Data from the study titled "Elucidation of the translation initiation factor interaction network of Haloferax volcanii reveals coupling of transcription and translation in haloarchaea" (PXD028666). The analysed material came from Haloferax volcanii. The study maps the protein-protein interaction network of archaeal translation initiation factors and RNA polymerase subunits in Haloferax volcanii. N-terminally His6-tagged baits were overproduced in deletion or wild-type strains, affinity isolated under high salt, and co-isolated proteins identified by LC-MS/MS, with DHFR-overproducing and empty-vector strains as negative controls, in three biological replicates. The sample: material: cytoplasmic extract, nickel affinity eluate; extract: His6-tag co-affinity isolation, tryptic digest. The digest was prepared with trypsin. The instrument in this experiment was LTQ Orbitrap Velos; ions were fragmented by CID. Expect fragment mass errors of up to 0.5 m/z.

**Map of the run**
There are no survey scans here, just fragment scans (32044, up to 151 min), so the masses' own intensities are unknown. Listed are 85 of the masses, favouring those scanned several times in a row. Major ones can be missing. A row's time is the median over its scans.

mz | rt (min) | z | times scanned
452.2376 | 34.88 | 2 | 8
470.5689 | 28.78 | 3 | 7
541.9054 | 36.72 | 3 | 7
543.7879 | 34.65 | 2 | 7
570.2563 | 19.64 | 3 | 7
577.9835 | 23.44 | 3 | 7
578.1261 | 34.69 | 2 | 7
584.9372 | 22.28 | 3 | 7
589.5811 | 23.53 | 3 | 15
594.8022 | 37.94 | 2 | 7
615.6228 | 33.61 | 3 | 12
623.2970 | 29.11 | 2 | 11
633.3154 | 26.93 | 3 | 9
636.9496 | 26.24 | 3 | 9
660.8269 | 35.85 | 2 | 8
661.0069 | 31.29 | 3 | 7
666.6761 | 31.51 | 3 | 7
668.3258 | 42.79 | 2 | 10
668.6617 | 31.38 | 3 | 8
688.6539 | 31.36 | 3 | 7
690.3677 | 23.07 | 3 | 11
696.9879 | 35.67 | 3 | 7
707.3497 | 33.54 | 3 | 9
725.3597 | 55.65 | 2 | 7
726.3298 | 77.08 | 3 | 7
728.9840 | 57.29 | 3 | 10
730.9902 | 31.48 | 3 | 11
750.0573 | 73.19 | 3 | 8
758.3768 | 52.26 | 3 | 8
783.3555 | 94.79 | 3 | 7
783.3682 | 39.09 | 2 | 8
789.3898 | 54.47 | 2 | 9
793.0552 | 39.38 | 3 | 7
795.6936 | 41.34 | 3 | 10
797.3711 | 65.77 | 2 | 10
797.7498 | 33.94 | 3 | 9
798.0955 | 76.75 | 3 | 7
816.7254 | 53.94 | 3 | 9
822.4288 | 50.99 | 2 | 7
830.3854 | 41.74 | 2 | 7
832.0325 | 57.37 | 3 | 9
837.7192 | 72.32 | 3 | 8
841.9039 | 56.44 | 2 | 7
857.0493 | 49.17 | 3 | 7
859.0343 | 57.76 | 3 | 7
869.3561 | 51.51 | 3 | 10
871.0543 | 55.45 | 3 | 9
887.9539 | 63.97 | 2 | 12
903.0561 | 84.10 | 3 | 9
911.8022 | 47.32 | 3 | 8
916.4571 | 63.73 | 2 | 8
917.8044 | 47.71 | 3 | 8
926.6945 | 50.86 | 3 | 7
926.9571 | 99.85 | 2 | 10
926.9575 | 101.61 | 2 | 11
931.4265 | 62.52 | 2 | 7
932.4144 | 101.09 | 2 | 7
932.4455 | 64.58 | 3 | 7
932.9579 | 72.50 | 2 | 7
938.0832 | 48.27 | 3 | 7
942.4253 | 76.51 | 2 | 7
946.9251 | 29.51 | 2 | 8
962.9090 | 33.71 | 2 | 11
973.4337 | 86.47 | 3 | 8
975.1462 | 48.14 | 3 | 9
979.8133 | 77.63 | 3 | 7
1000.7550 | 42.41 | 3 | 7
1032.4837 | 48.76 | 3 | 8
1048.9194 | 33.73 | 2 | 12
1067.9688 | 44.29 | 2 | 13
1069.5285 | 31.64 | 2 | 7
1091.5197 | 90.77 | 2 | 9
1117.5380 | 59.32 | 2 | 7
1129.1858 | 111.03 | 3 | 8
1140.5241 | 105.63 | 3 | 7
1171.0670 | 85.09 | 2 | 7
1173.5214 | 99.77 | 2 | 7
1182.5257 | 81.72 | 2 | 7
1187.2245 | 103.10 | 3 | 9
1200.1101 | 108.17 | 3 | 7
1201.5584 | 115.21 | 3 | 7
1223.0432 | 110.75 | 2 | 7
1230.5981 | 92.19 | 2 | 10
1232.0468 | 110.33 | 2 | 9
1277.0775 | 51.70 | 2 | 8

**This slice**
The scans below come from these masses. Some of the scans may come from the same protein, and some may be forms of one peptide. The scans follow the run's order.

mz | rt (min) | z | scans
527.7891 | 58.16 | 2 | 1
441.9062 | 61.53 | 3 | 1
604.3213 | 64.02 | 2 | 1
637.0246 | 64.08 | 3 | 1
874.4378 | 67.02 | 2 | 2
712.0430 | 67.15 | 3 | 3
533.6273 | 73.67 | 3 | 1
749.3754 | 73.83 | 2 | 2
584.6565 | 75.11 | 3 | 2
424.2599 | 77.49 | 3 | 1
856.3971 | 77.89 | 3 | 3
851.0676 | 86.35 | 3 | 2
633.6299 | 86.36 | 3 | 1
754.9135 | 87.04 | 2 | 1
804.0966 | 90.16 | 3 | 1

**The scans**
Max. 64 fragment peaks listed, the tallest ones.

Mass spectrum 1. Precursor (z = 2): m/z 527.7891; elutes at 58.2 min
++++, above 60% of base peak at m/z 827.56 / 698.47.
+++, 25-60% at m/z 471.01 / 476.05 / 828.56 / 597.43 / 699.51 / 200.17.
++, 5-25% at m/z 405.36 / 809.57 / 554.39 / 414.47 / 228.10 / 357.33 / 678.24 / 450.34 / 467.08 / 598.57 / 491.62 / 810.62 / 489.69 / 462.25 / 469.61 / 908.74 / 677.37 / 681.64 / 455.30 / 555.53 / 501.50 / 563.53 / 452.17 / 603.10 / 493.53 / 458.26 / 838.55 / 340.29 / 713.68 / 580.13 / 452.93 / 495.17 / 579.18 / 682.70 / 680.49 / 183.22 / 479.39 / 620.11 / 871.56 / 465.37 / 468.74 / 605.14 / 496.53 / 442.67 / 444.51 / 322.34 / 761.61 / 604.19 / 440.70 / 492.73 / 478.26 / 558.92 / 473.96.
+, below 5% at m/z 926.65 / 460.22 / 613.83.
Peak annotations: 450.34 -> y3+; 597.43 -> y4+; 698.47 -> y5+; 827.56 -> y6+; 414.47 -> y6++; 471.01 -> y7++; 228.10 -> b2+; 357.33 -> b3+; 458.26 -> b4+; 761.61 -> b6+; 908.74 -> b7+; 680.49 -> y5-H2O+; 809.57 -> y6-H2O+; 340.29 -> b3-NH3+; 200.17 -> a2+; 598.57 -> y4+ iso1; 699.51 -> y5+ iso1; 810.62 -> y6-H2O+ iso1; 828.56 -> y6+ iso1
Ranking:
1) NLETFRFK (very strong, 99%)

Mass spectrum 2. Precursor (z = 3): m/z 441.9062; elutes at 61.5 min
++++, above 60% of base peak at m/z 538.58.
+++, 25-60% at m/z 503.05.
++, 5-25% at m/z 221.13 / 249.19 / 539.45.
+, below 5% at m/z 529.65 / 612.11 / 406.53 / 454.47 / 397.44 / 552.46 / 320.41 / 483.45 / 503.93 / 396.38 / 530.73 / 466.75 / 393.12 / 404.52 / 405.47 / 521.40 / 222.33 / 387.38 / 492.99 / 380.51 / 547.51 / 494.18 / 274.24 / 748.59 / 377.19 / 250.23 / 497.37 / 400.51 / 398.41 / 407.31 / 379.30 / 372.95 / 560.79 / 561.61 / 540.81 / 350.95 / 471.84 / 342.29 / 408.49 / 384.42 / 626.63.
Peak annotations: 552.46 -> y4+; 454.47 -> y7++; 503.05 -> y8++; 538.58 -> y9++; 612.11 -> y10++; 249.19 -> b2+; 320.41 -> b3+; 529.65 -> y9-H2O++; 221.13 -> a2+
Ranking:
1) TFAPKNLETFR (very strong, 98%)

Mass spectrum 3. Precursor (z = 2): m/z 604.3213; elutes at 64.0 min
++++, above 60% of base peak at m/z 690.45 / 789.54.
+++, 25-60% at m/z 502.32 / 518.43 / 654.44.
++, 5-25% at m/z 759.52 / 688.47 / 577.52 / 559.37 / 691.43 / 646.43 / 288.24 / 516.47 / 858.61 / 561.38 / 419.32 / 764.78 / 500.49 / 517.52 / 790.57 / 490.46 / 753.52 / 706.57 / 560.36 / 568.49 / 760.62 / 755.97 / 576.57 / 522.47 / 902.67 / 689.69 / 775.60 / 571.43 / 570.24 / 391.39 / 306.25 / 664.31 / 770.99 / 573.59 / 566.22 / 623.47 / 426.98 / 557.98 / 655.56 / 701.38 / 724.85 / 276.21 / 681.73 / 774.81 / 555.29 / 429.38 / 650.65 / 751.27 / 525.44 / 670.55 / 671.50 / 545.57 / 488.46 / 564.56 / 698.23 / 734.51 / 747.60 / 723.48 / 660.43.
Peak annotations: 276.21 -> y2+; 502.32 -> y4+; 690.45 -> y6+; 789.54 -> y7+; 902.67 -> y8+; 525.44 -> y9++; 306.25 -> b3+; 419.32 -> b4+; 518.43 -> b5+; 706.57 -> b7+; 288.24 -> b3-H2O+; 688.47 -> b7-H2O+; 391.39 -> a4+; 691.43 -> y6+ iso1; 790.57 -> y7+ iso1
Ranking:
1) ASFIVSTPETR (strong, 90%)

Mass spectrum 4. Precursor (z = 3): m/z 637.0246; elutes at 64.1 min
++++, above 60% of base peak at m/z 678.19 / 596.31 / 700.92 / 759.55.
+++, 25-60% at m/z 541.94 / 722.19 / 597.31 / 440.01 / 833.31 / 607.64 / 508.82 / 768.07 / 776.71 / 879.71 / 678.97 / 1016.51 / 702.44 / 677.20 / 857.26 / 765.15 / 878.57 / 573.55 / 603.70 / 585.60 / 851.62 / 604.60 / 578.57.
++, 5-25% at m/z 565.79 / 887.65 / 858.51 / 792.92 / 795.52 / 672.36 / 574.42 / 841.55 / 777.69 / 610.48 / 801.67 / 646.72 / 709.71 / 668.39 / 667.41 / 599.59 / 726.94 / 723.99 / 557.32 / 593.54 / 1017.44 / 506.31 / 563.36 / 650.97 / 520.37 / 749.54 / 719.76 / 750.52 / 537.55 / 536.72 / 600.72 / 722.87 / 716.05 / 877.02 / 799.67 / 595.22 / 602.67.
Peak annotations: 726.94 -> y13++; 776.71 -> y14++; 833.31 -> y15++; 702.44 -> b6+; 759.55 -> b7+
Ranking:
1) SRLVFVGYQAQGTLGRR via the M+1 peak (moderate, 65%)

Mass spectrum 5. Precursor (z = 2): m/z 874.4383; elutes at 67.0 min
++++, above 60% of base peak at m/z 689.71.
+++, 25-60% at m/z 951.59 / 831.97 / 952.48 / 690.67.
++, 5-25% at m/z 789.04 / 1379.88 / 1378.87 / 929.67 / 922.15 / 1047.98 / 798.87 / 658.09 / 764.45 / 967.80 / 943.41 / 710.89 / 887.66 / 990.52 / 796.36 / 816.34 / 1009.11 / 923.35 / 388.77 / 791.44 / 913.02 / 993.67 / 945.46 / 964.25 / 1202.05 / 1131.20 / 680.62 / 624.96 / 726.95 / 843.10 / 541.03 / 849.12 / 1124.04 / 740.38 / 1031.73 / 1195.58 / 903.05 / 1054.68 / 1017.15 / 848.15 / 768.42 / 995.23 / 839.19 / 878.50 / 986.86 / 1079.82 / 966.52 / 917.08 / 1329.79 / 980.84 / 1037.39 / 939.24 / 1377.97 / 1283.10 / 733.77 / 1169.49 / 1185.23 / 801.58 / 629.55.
Peak annotations: -
Ranking: no peptide assigned

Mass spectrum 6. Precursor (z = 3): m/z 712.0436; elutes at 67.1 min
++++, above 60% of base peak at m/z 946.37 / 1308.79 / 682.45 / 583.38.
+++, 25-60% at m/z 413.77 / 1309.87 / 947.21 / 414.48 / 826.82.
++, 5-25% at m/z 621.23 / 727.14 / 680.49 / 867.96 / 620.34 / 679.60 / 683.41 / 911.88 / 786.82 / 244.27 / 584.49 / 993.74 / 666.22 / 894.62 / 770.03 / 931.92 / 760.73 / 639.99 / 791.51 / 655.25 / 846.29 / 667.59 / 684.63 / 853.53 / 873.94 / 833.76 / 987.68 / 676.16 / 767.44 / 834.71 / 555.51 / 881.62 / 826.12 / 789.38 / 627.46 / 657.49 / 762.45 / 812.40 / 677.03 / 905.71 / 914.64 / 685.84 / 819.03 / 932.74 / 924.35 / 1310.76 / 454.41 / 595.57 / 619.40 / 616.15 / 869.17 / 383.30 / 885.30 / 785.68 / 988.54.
Peak annotations: 244.27 -> y2+; 413.77 -> y7++; 621.23 -> y11++; 414.48 -> y11+++; 727.14 -> y13++; 682.45 -> b6+; 894.62 -> b8+; 993.74 -> b9+; 1308.79 -> b12+; 655.25 -> b12++; 846.29 -> b15++; 881.62 -> b16++; 946.37 -> b17++; 683.41 -> b6+ iso1; 1309.87 -> b12+ iso1
Ranking:
1) ITVRPDPDVLSDPREAEPK (strong, 90%)

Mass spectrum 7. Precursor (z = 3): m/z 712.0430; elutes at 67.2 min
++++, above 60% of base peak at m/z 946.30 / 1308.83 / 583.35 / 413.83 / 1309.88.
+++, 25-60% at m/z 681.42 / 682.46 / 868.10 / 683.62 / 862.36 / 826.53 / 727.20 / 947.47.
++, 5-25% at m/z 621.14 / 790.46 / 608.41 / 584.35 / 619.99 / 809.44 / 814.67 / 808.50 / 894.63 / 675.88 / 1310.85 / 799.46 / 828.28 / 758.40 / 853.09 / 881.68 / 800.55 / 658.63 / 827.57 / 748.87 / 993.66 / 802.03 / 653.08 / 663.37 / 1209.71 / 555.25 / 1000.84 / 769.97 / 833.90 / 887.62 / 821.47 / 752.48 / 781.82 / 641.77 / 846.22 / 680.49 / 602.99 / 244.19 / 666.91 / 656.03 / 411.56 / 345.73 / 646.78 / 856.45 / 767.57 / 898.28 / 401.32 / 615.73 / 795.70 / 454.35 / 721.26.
The same precursor as scan 6 and at about the same time. Recurring here: scan 6's b12+, b15++, b16++, b17++, y2+, y7++, y11++ and y13++.
Peak annotations: 244.19 -> y2+; 826.53 -> y7+; 413.83 -> y7++; 621.14 -> y11++; 727.20 -> y13++; 894.63 -> b8+; 993.66 -> b9+; 1308.83 -> b12+; 781.82 -> b14++; 846.22 -> b15++; 881.68 -> b16++; 946.30 -> b17++; 808.50 -> y7-H2O+; 809.44 -> y7-NH3+; 827.57 -> y7+ iso1; 1309.88 -> b12+ iso1
Ranking:
1) ITVRPDPDVLSDPREAEPK (strong, 90%)

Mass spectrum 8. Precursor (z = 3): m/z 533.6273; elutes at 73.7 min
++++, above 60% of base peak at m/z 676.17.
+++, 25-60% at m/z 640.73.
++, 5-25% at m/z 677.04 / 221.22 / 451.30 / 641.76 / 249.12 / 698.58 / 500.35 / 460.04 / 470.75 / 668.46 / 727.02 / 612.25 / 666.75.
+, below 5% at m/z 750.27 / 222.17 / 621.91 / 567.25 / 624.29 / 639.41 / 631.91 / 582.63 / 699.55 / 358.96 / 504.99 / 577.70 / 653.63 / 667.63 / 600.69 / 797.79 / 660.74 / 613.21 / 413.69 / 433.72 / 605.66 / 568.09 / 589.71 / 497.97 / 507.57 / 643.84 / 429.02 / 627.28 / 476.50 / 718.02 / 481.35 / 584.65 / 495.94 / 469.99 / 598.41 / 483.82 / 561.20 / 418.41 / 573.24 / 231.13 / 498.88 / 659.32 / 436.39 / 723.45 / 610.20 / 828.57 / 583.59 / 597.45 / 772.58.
Relative to scan 2, this peptide measures about 275.16 Da heavier. Shared peaks include scan 2's b2+. Shifted by that mass, divided by the ion's charge: that scan's y8++ to 640.73 (y10++ here), y9++ to 676.17 (y11++ here).
Peak annotations: 597.45 -> y4+; 698.58 -> y5+; 640.73 -> y10++; 676.17 -> y11++; 249.12 -> b2+; 659.32 -> b6+; 772.58 -> b7+; 221.22 -> a2+; 451.30 -> b8++ or y11+++; 699.55 -> y5+ iso1
Ranking:
1) TFAPKNLETFRFK (very strong, 99%)

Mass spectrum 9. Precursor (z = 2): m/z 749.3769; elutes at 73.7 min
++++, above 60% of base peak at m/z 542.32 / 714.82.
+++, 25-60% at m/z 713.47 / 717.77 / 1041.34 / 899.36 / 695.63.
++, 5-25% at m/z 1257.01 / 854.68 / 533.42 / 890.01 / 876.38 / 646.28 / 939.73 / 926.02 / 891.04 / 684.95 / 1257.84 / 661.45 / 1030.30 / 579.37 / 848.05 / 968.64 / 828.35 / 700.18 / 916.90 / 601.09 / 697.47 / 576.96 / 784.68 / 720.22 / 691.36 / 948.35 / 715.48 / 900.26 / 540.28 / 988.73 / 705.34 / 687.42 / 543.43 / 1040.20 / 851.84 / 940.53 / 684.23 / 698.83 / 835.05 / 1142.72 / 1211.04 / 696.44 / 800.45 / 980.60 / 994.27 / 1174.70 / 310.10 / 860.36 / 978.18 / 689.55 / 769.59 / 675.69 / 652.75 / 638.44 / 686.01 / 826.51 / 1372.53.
Peak annotations: 542.32 -> y5+; 899.36 -> y8+; 1142.72 -> y10+; 543.43 -> y5+ iso1; 900.26 -> y8+ iso1
Ranking:
1) IQNGWDEIPVNGR (strong, 90%)

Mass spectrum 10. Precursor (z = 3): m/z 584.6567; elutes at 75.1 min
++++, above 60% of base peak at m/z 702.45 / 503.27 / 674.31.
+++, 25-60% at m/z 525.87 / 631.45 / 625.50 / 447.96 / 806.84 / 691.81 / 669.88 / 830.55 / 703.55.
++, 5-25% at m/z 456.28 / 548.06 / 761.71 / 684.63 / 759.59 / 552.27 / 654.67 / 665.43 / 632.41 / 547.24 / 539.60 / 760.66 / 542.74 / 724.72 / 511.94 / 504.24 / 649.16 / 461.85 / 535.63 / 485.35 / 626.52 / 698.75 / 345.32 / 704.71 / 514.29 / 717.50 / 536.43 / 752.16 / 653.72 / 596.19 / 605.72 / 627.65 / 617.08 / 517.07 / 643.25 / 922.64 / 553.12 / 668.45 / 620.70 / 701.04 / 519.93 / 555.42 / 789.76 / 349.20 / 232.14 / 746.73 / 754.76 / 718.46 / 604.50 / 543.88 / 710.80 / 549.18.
Peak annotations: 232.14 -> y2+; 345.32 -> y3+; 503.27 -> y5+; 631.45 -> y6+; 830.55 -> y8+; 649.16 -> y12++; 456.28 -> b4+; 759.59 -> b7+; 922.64 -> b8+; 461.85 -> b8++; 625.50 -> b11++; 789.76 -> b15++; 485.35 -> y5-H2O+; 525.87 -> y10++ or b9++; 702.45 -> y7+ or b6+; 504.24 -> y5+ iso1; 632.41 -> y6+ iso1
Ranking:
1) SRLVFVGYQAQGTLGR (very strong, 99%)

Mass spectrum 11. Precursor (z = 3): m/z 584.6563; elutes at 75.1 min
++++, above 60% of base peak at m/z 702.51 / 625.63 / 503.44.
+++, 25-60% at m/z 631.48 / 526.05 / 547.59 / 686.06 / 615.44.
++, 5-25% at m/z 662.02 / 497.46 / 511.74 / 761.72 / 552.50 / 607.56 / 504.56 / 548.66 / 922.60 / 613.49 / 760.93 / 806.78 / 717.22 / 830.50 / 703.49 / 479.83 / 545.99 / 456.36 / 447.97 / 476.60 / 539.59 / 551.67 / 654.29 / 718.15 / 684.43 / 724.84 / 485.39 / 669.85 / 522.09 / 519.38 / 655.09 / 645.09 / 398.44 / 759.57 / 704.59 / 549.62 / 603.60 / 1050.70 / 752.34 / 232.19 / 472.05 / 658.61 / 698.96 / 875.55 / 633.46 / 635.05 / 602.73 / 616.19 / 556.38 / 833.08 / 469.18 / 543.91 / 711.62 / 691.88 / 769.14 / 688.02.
The same precursor as scan 10 and at about the same time. The peaks in common include scan 10's b4+, b7+, b8+, b11++, y2+, y5+, y6+ and y8+.
Peak annotations: 232.19 -> y2+; 503.44 -> y5+; 631.48 -> y6+; 830.50 -> y8+; 497.46 -> y9++; 833.08 -> y15++; 456.36 -> b4+; 759.57 -> b7+; 922.60 -> b8+; 625.63 -> b11++; 760.93 -> b14++; 485.39 -> y5-H2O+; 552.50 -> b10-H2O++; 645.09 -> b12-H2O++; 526.05 -> y10++ or b9++; 684.43 -> y7-H2O+ or b6-H2O+; 702.51 -> y7+ or b6+; 1050.70 -> b9+ or y10+; 504.56 -> y5+ iso1
Ranking:
1) SRLVFVGYQAQGTLGR (very strong, 99%)

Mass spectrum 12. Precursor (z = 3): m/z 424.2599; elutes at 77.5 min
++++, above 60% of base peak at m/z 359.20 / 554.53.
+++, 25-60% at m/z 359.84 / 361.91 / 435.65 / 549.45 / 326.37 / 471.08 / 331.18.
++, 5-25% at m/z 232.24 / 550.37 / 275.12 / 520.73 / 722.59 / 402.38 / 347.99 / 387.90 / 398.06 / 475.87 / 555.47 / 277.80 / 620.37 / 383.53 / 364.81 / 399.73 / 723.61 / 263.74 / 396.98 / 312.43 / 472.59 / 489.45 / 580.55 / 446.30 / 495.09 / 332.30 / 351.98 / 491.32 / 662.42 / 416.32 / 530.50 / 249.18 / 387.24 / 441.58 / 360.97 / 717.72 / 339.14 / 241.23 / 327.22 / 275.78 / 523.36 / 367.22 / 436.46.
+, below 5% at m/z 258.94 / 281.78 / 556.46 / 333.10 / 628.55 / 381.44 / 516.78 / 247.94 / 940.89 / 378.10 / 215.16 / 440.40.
Peak annotations: 232.24 -> y2+; 331.18 -> y3+; 402.38 -> y4+; 549.45 -> y5+; 620.37 -> y6+; 359.20 -> y7++; 554.53 -> b6+; 277.80 -> b6++; 326.37 -> b7++; 722.59 -> b8+; 361.91 -> b8++; 435.65 -> b9++; 471.08 -> b10++; 520.73 -> b11++; 555.47 -> b6+ iso1; 723.61 -> b8+ iso1
Ranking:
1) GGKVVIPAFAVGR (very strong, 99%)

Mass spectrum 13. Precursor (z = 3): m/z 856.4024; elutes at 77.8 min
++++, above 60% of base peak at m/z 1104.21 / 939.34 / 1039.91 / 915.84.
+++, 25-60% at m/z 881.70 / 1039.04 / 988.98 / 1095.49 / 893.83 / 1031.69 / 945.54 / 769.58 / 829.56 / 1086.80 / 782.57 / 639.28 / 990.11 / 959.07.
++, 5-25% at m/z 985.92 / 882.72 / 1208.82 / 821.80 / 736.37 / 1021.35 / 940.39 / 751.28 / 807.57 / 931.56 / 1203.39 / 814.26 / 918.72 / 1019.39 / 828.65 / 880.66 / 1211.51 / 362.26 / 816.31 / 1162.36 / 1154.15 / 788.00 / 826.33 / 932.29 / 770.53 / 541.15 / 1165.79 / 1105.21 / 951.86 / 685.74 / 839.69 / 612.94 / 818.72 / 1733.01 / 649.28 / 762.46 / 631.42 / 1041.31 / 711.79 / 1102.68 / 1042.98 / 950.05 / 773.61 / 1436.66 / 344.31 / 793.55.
Peak annotations: 939.34 -> y17++; 988.98 -> y18++; 1039.04 -> y19++; 362.26 -> b3+; 1211.51 -> b22++; 736.37 -> y13++ or y20+++; 881.70 -> y16++ or b16++
Ranking:
1) M(+15.99)DVETVDGFSGHADRQGLENFVK (strong, 90%)

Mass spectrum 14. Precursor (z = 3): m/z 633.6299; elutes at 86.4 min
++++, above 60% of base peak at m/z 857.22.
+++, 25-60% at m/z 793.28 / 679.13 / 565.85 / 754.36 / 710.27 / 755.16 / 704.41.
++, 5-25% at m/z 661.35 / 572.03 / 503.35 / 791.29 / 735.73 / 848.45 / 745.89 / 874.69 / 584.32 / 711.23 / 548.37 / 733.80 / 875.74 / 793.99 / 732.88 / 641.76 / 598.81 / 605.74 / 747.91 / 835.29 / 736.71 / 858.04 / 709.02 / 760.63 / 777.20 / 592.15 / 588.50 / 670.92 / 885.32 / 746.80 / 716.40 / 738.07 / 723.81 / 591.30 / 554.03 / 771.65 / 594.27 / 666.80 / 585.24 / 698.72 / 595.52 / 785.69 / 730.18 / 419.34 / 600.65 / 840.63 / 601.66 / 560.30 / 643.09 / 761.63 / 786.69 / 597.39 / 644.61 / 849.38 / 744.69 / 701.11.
Peak annotations: 835.29 -> y6+; 679.13 -> y11++; 793.28 -> y13++; 857.22 -> y14++
Ranking:
1) SVQDLSSALYHDYNMR (strong, 90%)

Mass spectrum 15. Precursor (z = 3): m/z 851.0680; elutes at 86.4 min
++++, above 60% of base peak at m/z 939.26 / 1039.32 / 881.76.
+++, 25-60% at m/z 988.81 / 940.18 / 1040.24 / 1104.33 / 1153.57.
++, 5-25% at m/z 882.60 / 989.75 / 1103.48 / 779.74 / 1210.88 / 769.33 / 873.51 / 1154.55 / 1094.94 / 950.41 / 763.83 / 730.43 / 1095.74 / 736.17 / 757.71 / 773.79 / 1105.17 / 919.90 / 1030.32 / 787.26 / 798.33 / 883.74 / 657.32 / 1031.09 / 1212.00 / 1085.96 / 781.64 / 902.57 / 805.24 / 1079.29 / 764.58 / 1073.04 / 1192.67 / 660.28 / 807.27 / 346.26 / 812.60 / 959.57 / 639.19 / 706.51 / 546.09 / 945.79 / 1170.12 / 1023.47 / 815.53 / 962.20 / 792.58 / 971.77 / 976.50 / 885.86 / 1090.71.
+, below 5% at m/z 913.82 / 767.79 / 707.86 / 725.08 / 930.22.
Against scan 13, this peptide measures about 16.00 Da lighter. The peaks in common include scan 13's y17++, y18++ and y19++. Shifted by that mass: that scan's b3+ to 346.26.
Peak annotations: 1090.71 -> y9+; 779.74 -> y14++; 881.76 -> y16++; 939.26 -> y17++; 988.81 -> y18++; 1039.32 -> y19++; 1103.48 -> y20++; 1210.88 -> y22++; 346.26 -> b3+; 873.51 -> b16++; 657.32 -> b6-H2O+; 976.50 -> b9-H2O+; 736.17 -> y13++ or y20+++; 769.33 -> y21+++ or b21+++
Ranking:
1) MDVETVDGFSGHADRQGLENFVK (very strong, 99%)

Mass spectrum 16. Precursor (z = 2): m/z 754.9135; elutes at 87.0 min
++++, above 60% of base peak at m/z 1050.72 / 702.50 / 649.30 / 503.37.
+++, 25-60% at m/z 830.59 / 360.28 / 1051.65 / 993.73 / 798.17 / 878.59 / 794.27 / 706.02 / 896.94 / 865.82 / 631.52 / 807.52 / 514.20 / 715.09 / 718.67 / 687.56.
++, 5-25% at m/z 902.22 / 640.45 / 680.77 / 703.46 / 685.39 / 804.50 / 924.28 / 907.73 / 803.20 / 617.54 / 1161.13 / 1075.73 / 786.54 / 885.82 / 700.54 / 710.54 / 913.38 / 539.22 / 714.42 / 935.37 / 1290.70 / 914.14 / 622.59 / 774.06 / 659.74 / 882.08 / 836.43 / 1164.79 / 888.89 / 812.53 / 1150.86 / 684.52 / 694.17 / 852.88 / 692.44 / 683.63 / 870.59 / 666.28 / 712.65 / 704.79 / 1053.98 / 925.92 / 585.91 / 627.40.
Relative to scan 11, the neutral mass is about 243.13 Da lighter. Shared peaks include scan 11's y5+, y6+ and y8+.
Peak annotations: 503.37 -> y5+; 631.52 -> y6+; 702.50 -> y7+; 830.59 -> y8+; 993.73 -> y9+; 1050.72 -> y10+; 649.30 -> y12++; 360.28 -> b3+; 807.52 -> b7+; 878.59 -> b8+; 1164.79 -> b11+; 684.52 -> y7-H2O+; 812.53 -> y8-H2O+; 703.46 -> y7+ iso1; 1051.65 -> y10+ iso1
Ranking:
1) LVFVGYQAQGTLGR (very strong, 99%)

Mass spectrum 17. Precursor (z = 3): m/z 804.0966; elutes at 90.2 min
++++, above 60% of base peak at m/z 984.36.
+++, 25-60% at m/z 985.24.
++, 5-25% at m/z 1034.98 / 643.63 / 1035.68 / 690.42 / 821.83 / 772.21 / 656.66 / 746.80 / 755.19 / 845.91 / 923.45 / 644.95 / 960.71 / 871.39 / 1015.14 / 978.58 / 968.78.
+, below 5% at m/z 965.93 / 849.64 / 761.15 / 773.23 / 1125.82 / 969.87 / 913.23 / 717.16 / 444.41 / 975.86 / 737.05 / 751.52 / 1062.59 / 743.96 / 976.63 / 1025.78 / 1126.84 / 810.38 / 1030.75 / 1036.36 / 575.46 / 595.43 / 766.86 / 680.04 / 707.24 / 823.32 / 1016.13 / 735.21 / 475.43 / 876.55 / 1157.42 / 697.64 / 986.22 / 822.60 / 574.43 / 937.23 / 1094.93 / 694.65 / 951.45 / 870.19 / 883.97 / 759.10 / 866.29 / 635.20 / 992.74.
Peak annotations: 475.43 -> y4+; 574.43 -> y5+; 849.64 -> y8+; 978.58 -> y9+; 643.63 -> y12++; 772.21 -> y14++; 821.83 -> y15++; 984.36 -> y18++; 1034.98 -> y19++; 690.42 -> y19+++; 444.41 -> b4+; 1125.82 -> b10+; 1126.84 -> b10+ iso1
Ranking:
1) VGWTPEVVRTPPIESSTVSNVR (strong, 90%)

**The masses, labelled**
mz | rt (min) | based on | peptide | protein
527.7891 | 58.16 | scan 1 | NLETFRFK | fttA
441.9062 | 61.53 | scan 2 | TFAPKNLETFR | fttA
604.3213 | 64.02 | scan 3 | ASFIVSTPETR | fttA
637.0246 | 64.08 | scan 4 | SRLVFVGYQAQGTLGRR via the M+1 peak (uncertain) | fttA, if the peptide is right
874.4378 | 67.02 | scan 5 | unknown | -
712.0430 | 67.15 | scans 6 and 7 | ITVRPDPDVLSDPREAEPK | fttA
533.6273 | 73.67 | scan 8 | TFAPKNLETFRFK | fttA
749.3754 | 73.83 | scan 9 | IQNGWDEIPVNGR | fttA
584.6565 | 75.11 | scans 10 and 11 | SRLVFVGYQAQGTLGR | fttA
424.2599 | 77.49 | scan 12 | GGKVVIPAFAVGR | fttA
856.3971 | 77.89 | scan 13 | M(+15.99)DVETVDGFSGHADRQGLENFVK | fttA
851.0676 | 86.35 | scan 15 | MDVETVDGFSGHADRQGLENFVK | fttA
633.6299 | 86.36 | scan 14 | SVQDLSSALYHDYNMR | fttA
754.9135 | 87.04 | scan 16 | LVFVGYQAQGTLGR | fttA
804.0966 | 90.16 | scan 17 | VGWTPEVVRTPPIESSTVSNVR | fttA

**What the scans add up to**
- Scans 1, 2, 3, 6, 7, 8, 9, 10, 11, 12, 13, 14, 15, 16 and 17: 12 peptides of Transcription termination factor FttA (fttA, A0A8T5D1J0). These scans cover residues 63-81, 129-150, 196-206, 409-421, 530-545, 547-559, 572-594 and 612-640 of its 640 residues. Scan 4 may belong here too.